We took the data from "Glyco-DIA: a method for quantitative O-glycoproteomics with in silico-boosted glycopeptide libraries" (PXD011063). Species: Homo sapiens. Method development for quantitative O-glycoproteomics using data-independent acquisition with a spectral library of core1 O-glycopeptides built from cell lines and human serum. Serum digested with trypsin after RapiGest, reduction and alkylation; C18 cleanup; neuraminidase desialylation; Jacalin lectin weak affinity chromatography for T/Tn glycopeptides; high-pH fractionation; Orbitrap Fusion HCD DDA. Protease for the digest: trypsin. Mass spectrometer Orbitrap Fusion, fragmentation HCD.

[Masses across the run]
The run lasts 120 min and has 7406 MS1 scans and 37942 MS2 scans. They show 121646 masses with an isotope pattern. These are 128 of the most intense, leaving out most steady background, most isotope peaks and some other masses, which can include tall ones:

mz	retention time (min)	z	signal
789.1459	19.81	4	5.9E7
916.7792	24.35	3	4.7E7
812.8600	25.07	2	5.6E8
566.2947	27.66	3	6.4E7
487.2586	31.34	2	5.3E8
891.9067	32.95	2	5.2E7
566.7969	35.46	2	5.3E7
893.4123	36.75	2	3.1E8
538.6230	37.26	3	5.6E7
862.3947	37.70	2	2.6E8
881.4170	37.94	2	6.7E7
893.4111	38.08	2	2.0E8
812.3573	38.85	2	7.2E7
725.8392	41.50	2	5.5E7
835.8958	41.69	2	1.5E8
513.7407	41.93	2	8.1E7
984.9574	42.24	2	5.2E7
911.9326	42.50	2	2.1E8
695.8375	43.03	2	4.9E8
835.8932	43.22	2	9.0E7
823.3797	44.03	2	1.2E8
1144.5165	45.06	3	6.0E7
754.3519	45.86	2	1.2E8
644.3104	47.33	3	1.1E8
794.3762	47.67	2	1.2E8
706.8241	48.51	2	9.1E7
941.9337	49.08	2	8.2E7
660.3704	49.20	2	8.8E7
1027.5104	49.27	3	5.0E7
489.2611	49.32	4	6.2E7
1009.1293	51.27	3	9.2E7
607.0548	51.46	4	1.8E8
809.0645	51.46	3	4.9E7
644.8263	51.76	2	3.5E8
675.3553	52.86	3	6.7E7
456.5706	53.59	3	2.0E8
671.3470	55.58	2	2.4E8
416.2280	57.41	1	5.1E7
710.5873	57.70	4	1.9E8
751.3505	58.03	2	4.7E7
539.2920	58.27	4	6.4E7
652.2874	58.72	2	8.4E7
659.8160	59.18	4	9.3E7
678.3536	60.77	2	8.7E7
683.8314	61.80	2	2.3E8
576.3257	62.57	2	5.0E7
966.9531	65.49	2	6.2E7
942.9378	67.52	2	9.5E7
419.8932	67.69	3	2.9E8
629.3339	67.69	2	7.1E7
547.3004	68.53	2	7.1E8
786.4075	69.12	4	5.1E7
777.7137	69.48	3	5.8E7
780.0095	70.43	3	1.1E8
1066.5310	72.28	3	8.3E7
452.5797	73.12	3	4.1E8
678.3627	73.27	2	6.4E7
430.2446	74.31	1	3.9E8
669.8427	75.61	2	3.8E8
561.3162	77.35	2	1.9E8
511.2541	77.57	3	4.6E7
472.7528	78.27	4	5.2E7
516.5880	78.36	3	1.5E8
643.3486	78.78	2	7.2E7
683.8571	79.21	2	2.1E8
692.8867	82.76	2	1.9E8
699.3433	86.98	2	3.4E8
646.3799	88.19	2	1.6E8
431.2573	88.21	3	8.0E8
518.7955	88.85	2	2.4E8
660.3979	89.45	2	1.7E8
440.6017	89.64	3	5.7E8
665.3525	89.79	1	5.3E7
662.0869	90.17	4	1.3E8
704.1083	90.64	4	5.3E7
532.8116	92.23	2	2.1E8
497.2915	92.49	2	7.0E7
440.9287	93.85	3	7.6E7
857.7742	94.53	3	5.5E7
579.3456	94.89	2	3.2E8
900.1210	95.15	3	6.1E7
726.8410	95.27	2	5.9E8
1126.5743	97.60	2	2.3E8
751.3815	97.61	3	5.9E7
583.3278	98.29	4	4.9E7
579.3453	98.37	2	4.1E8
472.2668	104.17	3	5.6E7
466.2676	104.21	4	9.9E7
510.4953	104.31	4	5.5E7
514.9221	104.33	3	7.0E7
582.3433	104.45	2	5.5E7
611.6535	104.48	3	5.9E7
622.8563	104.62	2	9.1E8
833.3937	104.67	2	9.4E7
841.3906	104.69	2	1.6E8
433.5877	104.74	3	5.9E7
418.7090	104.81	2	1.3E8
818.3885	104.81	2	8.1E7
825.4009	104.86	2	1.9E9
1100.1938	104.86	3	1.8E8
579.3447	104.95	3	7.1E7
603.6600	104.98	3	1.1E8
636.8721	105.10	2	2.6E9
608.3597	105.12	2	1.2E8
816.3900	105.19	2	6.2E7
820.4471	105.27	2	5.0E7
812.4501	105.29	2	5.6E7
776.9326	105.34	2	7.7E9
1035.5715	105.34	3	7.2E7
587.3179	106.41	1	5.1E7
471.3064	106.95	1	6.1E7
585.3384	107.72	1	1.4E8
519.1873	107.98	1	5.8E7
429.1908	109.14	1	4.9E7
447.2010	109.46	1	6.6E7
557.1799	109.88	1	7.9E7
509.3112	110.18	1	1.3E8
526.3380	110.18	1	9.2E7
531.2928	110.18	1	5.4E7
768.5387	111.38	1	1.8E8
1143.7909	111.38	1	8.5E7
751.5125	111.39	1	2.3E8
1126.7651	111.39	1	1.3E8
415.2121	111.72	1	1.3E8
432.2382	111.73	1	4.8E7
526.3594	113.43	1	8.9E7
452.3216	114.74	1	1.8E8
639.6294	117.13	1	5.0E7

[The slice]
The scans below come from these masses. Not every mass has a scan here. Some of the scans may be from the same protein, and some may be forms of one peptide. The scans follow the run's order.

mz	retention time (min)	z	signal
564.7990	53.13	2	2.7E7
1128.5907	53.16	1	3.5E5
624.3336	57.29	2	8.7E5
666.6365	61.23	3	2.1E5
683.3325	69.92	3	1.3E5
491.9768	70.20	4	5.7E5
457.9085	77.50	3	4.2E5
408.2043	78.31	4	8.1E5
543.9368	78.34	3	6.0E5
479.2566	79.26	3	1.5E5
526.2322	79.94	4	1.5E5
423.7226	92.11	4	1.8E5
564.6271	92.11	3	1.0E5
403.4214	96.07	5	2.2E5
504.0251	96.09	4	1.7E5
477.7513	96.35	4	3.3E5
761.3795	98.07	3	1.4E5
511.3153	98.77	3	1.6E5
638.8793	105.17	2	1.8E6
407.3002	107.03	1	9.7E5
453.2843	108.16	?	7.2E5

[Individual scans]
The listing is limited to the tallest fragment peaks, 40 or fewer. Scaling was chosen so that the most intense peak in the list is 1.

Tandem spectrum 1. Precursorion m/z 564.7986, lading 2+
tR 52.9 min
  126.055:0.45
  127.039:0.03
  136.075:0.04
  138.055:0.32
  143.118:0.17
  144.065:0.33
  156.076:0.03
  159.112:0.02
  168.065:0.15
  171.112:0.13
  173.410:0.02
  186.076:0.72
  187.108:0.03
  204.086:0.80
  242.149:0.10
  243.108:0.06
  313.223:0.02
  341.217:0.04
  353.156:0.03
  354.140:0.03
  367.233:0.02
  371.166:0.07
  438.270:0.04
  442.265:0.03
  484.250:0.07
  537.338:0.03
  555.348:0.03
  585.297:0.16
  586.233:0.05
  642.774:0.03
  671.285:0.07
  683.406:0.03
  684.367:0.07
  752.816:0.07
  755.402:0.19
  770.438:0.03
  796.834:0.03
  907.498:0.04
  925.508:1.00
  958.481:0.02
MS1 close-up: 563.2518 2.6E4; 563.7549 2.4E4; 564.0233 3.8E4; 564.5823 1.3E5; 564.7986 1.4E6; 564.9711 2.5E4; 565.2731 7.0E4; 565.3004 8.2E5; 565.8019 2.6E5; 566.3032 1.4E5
Best hit: AVAVTLQSH with O-linked sugar of composition HexNAc1 (+203.079 Da) (unlocalised)
Est. probability: 90%
Assigned peaks: 156.076 -> y1, 243.108 -> y2, 371.166 -> y3, 484.250 -> y4, 585.297 -> y5, 684.367 -> y6, 755.402 -> y7, 171.112 -> b2, 242.149 -> b3, 341.217 -> b4, 442.265 -> b5, 555.348 -> b6, 683.406 -> b7, 770.438 -> b8, 353.156 -> y3-H2O, 354.140 -> y3-NH3, 537.338 -> b6-H2O, 143.118 -> a2, 313.223 -> a4, 138.055 -> HexNAc fragment, 144.065 -> HexNAc fragment, 168.065 -> HexNAc-2H2O, 186.076 -> HexNAc-H2O, 204.086 -> HexNAc, 925.508 -> Y0

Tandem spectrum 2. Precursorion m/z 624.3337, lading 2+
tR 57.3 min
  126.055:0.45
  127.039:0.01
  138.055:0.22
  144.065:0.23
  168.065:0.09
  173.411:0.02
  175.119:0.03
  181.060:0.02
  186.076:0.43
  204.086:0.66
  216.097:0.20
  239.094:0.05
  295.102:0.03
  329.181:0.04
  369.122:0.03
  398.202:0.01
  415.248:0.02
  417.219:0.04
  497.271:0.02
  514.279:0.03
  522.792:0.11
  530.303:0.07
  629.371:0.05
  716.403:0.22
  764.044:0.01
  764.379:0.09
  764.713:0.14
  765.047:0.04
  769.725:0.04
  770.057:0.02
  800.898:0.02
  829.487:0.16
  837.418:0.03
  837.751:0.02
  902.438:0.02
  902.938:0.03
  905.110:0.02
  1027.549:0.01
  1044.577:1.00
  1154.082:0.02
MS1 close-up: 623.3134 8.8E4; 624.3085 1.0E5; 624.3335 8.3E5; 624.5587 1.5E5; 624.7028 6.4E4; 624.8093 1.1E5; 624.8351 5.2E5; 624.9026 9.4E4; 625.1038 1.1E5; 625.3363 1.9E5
Best hit: SQISVLQNR with O-linked sugar of composition HexNAc1 (+203.079 Da) (unlocalised)
Est. probability: 90%
Assigned peaks: 175.119 -> y1, 417.219 -> y3, 530.303 -> y4, 629.371 -> y5, 716.403 -> y6, 829.487 -> y7, 415.248 -> y7(2+), 216.097 -> b2, 329.181 -> b3, 398.202 -> b4-H2O, 497.271 -> b5-H2O, 138.055 -> HexNAc fragment, 144.065 -> HexNAc fragment, 168.065 -> HexNAc-2H2O, 186.076 -> HexNAc-H2O, 204.086 -> HexNAc, 522.792 -> Y0(2+), 1044.577 -> Y0

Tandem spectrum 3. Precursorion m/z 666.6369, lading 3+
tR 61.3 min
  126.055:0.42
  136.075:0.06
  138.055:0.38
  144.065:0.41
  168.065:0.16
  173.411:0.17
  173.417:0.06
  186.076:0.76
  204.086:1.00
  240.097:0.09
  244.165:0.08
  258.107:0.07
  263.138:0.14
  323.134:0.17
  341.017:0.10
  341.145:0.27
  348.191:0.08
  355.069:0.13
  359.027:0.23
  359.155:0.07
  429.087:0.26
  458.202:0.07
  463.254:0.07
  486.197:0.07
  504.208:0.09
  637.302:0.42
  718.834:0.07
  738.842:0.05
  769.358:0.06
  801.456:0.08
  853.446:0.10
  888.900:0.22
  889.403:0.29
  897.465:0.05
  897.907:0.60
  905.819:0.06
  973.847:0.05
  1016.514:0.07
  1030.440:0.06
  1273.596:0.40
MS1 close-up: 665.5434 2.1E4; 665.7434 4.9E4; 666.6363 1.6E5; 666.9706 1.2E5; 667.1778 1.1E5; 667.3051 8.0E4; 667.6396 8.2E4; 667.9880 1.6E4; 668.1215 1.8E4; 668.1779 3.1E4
Best hit: EQTYPC(cam)YSGASGLHPK with O-linked sugar of composition HexNAc1 (+203.079 Da); the site is not settled
Est. probability: 90%
Assigned peaks: 244.165 -> y2, 853.446 -> y9, 1016.514 -> y10, 1273.596 -> y12, 637.302 -> y12(2+), 718.834 -> y13(2+), 769.358 -> y14(2+), 258.107 -> b2, 359.155 -> b3, 240.097 -> b2-H2O, 341.145 -> b3-H2O, 504.208 -> b4-H2O, 138.055 -> HexNAc fragment, 144.065 -> HexNAc fragment, 168.065 -> HexNAc-2H2O, 186.076 -> HexNAc-H2O, 204.086 -> HexNAc, 897.907 -> Y0(2+), 136.075 -> imm. Y

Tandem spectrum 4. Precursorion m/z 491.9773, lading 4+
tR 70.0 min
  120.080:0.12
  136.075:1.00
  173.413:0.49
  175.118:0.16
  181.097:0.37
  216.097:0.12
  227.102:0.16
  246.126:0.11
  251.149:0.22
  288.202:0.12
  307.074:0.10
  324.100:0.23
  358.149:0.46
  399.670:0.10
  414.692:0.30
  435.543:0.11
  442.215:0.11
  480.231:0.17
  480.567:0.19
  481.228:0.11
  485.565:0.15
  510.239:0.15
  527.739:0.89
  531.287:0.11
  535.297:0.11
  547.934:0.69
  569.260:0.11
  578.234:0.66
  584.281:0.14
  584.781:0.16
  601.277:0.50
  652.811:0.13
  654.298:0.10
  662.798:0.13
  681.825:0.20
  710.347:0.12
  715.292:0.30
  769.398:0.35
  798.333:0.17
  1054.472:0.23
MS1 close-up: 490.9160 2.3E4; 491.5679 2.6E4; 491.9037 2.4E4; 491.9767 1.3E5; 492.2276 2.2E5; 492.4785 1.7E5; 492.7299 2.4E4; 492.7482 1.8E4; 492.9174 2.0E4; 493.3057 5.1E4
Best hit: YC(cam)LSHHLPEIHGC(cam)GER
Est. probability: 99%
Assigned peaks: 175.118 -> y1, 181.097 -> y3(2+), 578.234 -> y5, 715.292 -> y6, 358.149 -> y6(2+), 414.692 -> y7(2+), 1054.472 -> y9, 527.739 -> y9(2+), 584.281 -> y10(2+), 652.811 -> y11(2+), 435.543 -> y11(3+), 481.228 -> y12(3+), 510.239 -> y13(3+), 547.934 -> y14(3+), 601.277 -> y15(3+), 324.100 -> b2, 798.333 -> b6, 399.670 -> b6(2+), 569.260 -> b9(2+), 227.102 -> PE internal, 251.149 -> HL internal, 136.075 -> imm. Y, 584.781 -> y10(2+) isotope

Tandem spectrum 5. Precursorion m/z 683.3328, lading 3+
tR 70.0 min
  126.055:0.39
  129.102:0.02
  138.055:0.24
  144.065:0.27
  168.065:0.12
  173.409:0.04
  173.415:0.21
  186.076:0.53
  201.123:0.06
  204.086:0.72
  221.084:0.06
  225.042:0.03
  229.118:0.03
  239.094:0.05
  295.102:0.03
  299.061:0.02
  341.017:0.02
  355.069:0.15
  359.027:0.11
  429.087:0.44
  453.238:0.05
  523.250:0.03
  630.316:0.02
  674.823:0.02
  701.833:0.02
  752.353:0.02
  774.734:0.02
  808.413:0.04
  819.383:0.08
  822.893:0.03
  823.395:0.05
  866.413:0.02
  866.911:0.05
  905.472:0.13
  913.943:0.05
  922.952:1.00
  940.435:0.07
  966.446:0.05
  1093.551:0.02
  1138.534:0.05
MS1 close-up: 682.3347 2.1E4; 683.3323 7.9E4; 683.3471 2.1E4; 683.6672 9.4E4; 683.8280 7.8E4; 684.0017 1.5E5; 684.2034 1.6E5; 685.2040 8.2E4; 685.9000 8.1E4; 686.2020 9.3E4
Best hit: unassigned

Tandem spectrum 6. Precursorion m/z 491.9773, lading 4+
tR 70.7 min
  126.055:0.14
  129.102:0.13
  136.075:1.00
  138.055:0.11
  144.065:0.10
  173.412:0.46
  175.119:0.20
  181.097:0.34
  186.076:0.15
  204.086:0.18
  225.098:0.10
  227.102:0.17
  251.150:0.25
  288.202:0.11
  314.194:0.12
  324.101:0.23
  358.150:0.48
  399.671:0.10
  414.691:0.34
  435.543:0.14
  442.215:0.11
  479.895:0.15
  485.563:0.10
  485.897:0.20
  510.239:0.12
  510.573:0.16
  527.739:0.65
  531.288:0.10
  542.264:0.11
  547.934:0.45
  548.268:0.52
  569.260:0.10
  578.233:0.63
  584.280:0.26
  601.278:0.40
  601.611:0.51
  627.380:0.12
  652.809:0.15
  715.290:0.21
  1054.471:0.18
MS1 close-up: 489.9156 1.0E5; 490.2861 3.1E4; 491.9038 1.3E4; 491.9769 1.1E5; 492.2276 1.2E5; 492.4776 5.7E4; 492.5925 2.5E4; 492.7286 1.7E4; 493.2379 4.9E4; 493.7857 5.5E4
The same precursor as scan 4. The peaks in common include scan 4's y9, y9(2+), y10(2+), y11(2+), y11(3+), y13(3+), y14(3+) and y15(3+).
Best hit: YC(cam)LSHHLPEIHGC(cam)GER
Est. probability: 99%
Assigned peaks: 175.119 -> y1, 181.097 -> y3(2+), 578.233 -> y5, 715.290 -> y6, 358.150 -> y6(2+), 414.691 -> y7(2+), 1054.471 -> y9, 527.739 -> y9(2+), 584.280 -> y10(2+), 652.809 -> y11(2+), 435.543 -> y11(3+), 510.239 -> y13(3+), 547.934 -> y14(3+), 601.278 -> y15(3+), 324.101 -> b2, 399.671 -> b6(2+), 569.260 -> b9(2+), 225.098 -> SH internal, 227.102 -> PE internal, 251.150 -> HL internal, 136.075 -> imm. Y, 510.573 -> y13(3+) isotope, 548.268 -> y14(3+) isotope, 601.611 -> y15(3+) isotope

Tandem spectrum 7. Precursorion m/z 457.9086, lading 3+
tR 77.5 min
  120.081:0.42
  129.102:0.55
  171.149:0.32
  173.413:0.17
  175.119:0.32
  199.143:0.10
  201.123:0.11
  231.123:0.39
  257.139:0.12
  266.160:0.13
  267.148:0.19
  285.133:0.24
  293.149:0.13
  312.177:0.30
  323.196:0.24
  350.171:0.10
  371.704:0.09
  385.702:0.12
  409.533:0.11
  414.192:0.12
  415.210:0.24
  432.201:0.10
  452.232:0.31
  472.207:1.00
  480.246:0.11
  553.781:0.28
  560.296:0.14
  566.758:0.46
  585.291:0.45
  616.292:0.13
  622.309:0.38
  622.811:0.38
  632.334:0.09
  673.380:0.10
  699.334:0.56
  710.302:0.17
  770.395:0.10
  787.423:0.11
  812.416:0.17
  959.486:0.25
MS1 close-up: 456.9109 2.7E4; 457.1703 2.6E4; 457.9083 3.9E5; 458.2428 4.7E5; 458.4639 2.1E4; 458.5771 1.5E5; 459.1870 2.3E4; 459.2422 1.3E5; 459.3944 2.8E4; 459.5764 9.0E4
Best hit: KHFFINIC(cam)HR
Est. probability: 99%
Assigned peaks: 175.119 -> y1, 312.177 -> y2, 472.207 -> y3, 585.291 -> y4, 293.149 -> y4(2+), 699.334 -> y5, 350.171 -> y5(2+), 812.416 -> y6, 959.486 -> y7, 480.246 -> y7(2+), 553.781 -> y8(2+), 622.309 -> y9(2+), 415.210 -> y9(3+), 266.160 -> b2, 560.296 -> b4, 673.380 -> b5, 787.423 -> b6, 770.395 -> b6-NH3, 385.702 -> b6-NH3(2+), 452.232 -> prec-NH3(3+), 257.139 -> HF-CO internal, 285.133 -> HF internal, 432.201 -> HFF internal, 120.081 -> imm. F, 622.811 -> y9(2+) isotope

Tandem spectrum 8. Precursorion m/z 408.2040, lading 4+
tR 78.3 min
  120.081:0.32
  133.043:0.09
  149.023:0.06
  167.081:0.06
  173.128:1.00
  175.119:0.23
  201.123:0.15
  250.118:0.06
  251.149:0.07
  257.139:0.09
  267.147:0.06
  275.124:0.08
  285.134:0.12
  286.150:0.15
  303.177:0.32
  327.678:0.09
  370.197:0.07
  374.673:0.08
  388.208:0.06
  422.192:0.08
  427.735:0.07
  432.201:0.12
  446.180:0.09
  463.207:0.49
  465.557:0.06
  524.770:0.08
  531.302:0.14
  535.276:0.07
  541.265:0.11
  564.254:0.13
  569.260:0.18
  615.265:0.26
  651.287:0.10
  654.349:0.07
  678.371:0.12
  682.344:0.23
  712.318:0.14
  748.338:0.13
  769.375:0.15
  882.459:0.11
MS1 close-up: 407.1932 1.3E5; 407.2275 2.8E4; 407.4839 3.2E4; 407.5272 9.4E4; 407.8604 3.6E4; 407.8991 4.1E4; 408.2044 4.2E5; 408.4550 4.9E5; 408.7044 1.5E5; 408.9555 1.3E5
Best hit: SLFFHHIPSTC(cam)QR
Est. probability: 99%
Assigned peaks: 175.119 -> y1, 303.177 -> y2, 463.207 -> y3, 564.254 -> y4, 651.287 -> y5, 748.338 -> y6, 374.673 -> y6(2+), 201.123 -> b2, 769.375 -> b6, 882.459 -> b7, 286.150 -> y2-NH3, 446.180 -> y3-NH3, 524.770 -> b9-H2O(2+), 173.128 -> a2, 251.149 -> HI internal, 257.139 -> FH-CO internal, 275.124 -> HH internal, 285.134 -> FH internal, 388.208 -> HHI internal, 422.192 -> FHH internal, 432.201 -> FFH internal, 535.276 -> FHHI internal, 569.260 -> FFHH internal, 120.081 -> imm. F, 133.043 -> imm. C(cam)

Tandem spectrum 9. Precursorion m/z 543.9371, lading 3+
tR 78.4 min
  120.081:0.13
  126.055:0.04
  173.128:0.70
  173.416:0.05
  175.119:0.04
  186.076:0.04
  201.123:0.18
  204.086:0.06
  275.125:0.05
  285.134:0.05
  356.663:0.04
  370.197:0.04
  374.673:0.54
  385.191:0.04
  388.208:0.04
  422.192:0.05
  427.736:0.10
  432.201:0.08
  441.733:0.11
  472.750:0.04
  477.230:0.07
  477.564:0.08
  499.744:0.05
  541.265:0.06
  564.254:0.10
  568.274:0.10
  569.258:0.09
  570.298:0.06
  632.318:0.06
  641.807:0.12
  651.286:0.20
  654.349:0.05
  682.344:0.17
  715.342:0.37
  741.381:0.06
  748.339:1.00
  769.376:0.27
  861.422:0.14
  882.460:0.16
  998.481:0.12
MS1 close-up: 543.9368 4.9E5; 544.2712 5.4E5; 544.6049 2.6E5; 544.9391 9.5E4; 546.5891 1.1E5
The same neutral mass as scan 8, at another charge and at about the same time. The peaks in common include scan 8's b2, b6, b7, y1, y4, y5, y6 and y6(2+).
Best hit: SLFFHHIPSTC(cam)QR
Est. probability: 99%
Assigned peaks: 175.119 -> y1, 564.254 -> y4, 651.286 -> y5, 748.339 -> y6, 374.673 -> y6(2+), 861.422 -> y7, 998.481 -> y8, 499.744 -> y8(2+), 568.274 -> y9(2+), 641.807 -> y10(2+), 715.342 -> y11(2+), 477.230 -> y11(3+), 201.123 -> b2, 632.318 -> b5, 769.376 -> b6, 385.191 -> b6(2+), 882.460 -> b7, 441.733 -> b7(2+), 173.128 -> a2, 741.381 -> a6, 275.125 -> HH internal, 285.134 -> FH internal, 388.208 -> HHI internal, 422.192 -> FHH internal, 432.201 -> FFH internal, 569.258 -> FFHH internal, 120.081 -> imm. F, 477.564 -> y11(3+) isotope

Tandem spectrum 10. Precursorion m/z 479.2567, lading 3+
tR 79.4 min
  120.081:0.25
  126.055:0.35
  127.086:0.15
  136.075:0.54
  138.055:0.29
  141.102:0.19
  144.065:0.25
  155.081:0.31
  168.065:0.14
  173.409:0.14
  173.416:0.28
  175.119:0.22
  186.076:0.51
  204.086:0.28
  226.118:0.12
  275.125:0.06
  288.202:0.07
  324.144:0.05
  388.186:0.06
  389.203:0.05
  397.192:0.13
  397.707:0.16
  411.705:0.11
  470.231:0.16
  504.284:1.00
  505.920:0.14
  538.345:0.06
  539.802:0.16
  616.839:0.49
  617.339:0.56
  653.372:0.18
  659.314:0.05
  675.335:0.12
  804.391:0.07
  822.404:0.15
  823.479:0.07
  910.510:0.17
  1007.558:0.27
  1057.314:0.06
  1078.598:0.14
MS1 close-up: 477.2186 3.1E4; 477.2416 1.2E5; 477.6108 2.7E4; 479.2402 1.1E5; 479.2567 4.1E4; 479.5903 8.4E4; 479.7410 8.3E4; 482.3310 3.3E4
Best hit: GPAPS(O-HexNAc1)GLDLLHR
Est. probability: 90%
Assigned peaks: 175.119 -> y1, 538.345 -> y4, 653.372 -> y5, 823.479 -> y7, 910.510 -> y8, 1007.558 -> y9, 504.284 -> y9(2+), 1078.598 -> y10, 539.802 -> y10(2+), 155.081 -> b2, 226.118 -> b3, 127.086 -> a2, 138.055 -> HexNAc fragment, 144.065 -> HexNAc fragment, 168.065 -> HexNAc-2H2O, 186.076 -> HexNAc-H2O, 204.086 -> HexNAc, 616.839 -> Y0(2+), 617.339 -> Y0(2+) isotope

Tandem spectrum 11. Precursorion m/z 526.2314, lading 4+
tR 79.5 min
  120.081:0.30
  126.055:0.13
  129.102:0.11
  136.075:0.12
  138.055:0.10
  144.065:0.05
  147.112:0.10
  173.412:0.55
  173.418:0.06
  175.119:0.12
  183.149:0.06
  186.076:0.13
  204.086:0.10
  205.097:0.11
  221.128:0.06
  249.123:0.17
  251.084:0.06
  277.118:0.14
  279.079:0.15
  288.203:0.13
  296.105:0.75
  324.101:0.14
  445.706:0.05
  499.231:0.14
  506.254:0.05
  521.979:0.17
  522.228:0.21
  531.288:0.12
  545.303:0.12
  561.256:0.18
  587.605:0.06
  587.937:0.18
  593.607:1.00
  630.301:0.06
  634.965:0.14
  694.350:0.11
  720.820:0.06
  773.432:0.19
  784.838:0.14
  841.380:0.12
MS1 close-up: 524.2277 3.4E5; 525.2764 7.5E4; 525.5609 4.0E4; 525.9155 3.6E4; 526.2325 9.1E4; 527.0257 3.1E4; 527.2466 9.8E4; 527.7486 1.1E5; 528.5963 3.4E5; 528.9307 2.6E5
Best hit: C(cam)YPLEDHLFC(cam)HSC(cam)HVK
Est. probability: 90%
Assigned peaks: 147.112 -> y1, 630.301 -> y5, 784.838 -> y12(2+), 841.380 -> y13(2+), 561.256 -> y13(3+), 593.607 -> y14(3+), 324.101 -> b2, 129.102 -> y1-H2O, 296.105 -> a2, 521.979 -> prec-NH3(4+), 120.081 -> imm. F, 136.075 -> imm. Y, 522.228 -> prec-NH3(4+) isotope

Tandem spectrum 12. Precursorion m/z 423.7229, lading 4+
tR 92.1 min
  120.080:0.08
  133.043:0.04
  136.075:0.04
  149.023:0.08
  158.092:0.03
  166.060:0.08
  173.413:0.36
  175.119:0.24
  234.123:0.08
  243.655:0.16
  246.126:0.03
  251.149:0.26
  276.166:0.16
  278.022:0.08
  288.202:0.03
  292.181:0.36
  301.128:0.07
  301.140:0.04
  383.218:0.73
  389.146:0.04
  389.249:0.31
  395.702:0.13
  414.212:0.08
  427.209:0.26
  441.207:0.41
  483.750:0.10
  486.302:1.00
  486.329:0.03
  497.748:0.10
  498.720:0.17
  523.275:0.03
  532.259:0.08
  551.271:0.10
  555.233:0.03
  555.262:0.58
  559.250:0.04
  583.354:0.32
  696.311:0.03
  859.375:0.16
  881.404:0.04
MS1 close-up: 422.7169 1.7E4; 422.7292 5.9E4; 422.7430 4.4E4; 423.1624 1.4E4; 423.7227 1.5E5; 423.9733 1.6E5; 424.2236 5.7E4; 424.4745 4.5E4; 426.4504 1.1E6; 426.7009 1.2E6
Best hit: LHYHLGC(cam)LDPPLTR
Est. probability: 99%
Assigned peaks: 175.119 -> y1, 276.166 -> y2, 389.249 -> y3, 486.302 -> y4, 243.655 -> y4(2+), 583.354 -> y5, 292.181 -> y5(2+), 251.149 -> b2, 414.212 -> b3, 551.271 -> b4, 881.404 -> b7, 441.207 -> b7(2+), 497.748 -> b8(2+), 555.262 -> b9(2+), 158.092 -> y1-NH3, 523.275 -> a4, 301.128 -> HY internal, 389.146 -> C(cam)LD internal, 133.043 -> imm. C(cam), 136.075 -> imm. Y

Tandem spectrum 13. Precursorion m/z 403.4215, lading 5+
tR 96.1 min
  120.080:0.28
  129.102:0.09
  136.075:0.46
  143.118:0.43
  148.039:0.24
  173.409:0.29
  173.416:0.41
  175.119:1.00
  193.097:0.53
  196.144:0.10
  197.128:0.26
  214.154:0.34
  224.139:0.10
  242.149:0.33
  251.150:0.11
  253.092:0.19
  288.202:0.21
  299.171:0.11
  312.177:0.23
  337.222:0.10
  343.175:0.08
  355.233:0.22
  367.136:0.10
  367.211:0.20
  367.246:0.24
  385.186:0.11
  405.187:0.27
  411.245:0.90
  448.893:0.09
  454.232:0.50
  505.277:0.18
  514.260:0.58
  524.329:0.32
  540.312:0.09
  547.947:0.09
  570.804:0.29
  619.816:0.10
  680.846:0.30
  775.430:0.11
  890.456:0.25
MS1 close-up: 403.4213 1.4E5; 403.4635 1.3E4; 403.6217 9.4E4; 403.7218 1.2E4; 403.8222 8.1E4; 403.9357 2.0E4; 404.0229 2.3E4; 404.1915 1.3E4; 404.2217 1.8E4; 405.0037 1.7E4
Best hit: QILQGLGYLHDNHIVHR
Est. probability: 99%
Assigned peaks: 175.119 -> y1, 312.177 -> y2, 411.245 -> y3, 524.329 -> y4, 775.430 -> y6, 890.456 -> y7, 514.260 -> y8(2+), 343.175 -> y8(3+), 570.804 -> y9(2+), 680.846 -> y11(2+), 454.232 -> y11(3+), 242.149 -> b2, 355.233 -> b3, 540.312 -> b5, 224.139 -> b2-H2O, 337.222 -> b3-H2O, 214.154 -> a2, 251.150 -> LH internal, 253.092 -> HD internal, 299.171 -> LQG internal, 367.136 -> HDN internal, 136.075 -> imm. Y

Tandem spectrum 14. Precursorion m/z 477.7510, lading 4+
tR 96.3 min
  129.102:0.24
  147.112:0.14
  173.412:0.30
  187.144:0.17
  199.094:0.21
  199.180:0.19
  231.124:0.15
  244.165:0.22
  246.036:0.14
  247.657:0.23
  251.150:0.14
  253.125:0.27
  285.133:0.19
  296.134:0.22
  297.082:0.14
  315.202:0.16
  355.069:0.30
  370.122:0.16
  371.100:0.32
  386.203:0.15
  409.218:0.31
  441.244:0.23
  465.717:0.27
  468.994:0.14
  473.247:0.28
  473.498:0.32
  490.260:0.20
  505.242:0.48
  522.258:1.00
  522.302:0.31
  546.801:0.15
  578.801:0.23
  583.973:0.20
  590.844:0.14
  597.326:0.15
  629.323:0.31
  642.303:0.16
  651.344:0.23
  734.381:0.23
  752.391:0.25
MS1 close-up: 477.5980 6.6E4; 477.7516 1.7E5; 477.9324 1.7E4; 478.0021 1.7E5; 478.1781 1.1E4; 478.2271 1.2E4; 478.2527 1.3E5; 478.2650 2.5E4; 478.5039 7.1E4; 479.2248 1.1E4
Best hit: ASHLLETLLC(cam)KHPNM(ox)K
Est. probability: 99%
Assigned peaks: 147.112 -> y1, 505.242 -> y4, 253.125 -> y4(2+), 642.303 -> y5, 465.717 -> y7(2+), 522.258 -> y8(2+), 578.801 -> y9(2+), 386.203 -> y9(3+), 629.323 -> y10(2+), 583.973 -> y14(3+), 296.134 -> b3, 409.218 -> b4, 522.302 -> b5, 651.344 -> b6, 752.391 -> b7, 129.102 -> y1-H2O, 441.244 -> y4-CH4SO, 490.260 -> y8-CH4SO(2+), 546.801 -> y9-CH4SO(2+), 597.326 -> y10-CH4SO(2+), 734.381 -> b7-H2O, 473.247 -> prec-H2O(4+), 473.498 -> prec-NH3(4+), 251.150 -> HL internal

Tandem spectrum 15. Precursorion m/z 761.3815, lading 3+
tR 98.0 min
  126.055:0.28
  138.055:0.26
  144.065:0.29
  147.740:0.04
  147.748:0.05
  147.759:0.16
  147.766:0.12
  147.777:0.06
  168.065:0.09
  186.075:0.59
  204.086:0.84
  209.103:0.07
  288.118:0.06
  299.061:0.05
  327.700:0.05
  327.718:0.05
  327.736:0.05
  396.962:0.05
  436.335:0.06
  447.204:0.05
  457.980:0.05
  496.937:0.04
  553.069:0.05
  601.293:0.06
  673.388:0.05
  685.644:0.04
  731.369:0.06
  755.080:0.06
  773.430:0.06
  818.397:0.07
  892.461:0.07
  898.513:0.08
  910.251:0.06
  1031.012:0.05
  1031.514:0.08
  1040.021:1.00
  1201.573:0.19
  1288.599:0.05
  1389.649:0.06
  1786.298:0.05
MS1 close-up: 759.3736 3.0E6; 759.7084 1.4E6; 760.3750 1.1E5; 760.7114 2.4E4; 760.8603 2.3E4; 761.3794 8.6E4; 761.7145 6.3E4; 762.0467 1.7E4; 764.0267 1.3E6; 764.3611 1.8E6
Best hit: no reliable match

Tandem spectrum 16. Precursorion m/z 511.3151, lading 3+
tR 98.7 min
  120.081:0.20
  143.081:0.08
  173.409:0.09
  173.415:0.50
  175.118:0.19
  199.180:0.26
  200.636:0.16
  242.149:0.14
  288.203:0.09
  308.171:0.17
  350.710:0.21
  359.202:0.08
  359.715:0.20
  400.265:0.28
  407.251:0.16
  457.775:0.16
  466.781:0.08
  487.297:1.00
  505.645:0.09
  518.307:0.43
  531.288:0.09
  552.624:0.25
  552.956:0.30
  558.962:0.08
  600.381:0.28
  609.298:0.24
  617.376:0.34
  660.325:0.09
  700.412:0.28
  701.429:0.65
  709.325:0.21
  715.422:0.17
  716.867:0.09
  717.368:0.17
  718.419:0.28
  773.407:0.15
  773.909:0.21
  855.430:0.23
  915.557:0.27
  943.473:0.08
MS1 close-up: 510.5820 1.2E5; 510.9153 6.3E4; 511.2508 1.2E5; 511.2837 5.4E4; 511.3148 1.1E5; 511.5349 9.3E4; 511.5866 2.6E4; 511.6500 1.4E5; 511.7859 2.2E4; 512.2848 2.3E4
Best hit: HGLPLVTLTLPSRK
Est. probability: 99%
Assigned peaks: 487.297 -> y4, 600.381 -> y5, 701.429 -> y6, 915.557 -> y8, 308.171 -> b3, 518.307 -> b5, 617.376 -> b6, 718.419 -> b7, 359.715 -> b7(2+), 466.781 -> b9(2+), 700.412 -> b7-H2O, 350.710 -> b7-H2O(2+), 407.251 -> b8-H2O(2+), 457.775 -> b9-H2O(2+)

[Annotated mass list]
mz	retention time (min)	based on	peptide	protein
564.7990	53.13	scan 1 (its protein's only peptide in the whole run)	AVAVTLQSH with O-linked sugar of composition HexNAc1 (+203.079 Da) (unlocalised)	YIPF3 (rests on one peptide)
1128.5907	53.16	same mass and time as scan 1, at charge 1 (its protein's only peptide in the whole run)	AVAVTLQSH and O-linked sugar of composition HexNAc1 (+203.079 Da), position not fixed by the fragments	YIPF3 (rests on one peptide)
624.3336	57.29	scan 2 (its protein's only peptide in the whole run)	SQISVLQNR plus O-linked sugar of composition HexNAc1 (+203.079 Da), site not determined	MAN2A2 (rests on one peptide)
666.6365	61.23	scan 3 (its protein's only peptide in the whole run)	EQTYPC(cam)YSGASGLHPK plus O-linked sugar of composition HexNAc1 (+203.079 Da), site not determined	HIVEP2 (rests on one peptide)
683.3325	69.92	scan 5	unlabelled	-
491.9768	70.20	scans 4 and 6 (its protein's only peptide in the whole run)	YC(cam)LSHHLPEIHGC(cam)GER	IGHMBP2 (rests on one peptide)
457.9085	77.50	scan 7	KHFFINIC(cam)HR	IGF2R
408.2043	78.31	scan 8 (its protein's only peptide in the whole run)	SLFFHHIPSTC(cam)QR	SLC19A2 (rests on one peptide)
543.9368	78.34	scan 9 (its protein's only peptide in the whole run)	SLFFHHIPSTC(cam)QR	SLC19A2 (rests on one peptide)
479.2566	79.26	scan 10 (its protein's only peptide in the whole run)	GPAPS(O-HexNAc1)GLDLLHR	SLC39A5 (rests on one peptide)
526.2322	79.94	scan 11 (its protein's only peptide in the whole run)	C(cam)YPLEDHLFC(cam)HSC(cam)HVK	LIMD1 (rests on one peptide)
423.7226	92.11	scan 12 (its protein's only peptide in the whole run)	LHYHLGC(cam)LDPPLTR	PHF14 (rests on one peptide)
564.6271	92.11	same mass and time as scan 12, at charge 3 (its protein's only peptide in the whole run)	LHYHLGC(cam)LDPPLTR	PHF14 (rests on one peptide)
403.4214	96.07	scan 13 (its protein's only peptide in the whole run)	QILQGLGYLHDNHIVHR	MAP3K6 (rests on one peptide)
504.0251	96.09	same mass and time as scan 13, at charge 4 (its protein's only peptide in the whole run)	QILQGLGYLHDNHIVHR	MAP3K6 (rests on one peptide)
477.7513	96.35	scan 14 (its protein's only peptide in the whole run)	ASHLLETLLC(cam)KHPNM(ox)K	CEBPZ (rests on one peptide)
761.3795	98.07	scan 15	unlabelled	-
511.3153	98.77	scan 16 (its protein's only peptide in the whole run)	HGLPLVTLTLPSRK	MCUB (rests on one peptide)
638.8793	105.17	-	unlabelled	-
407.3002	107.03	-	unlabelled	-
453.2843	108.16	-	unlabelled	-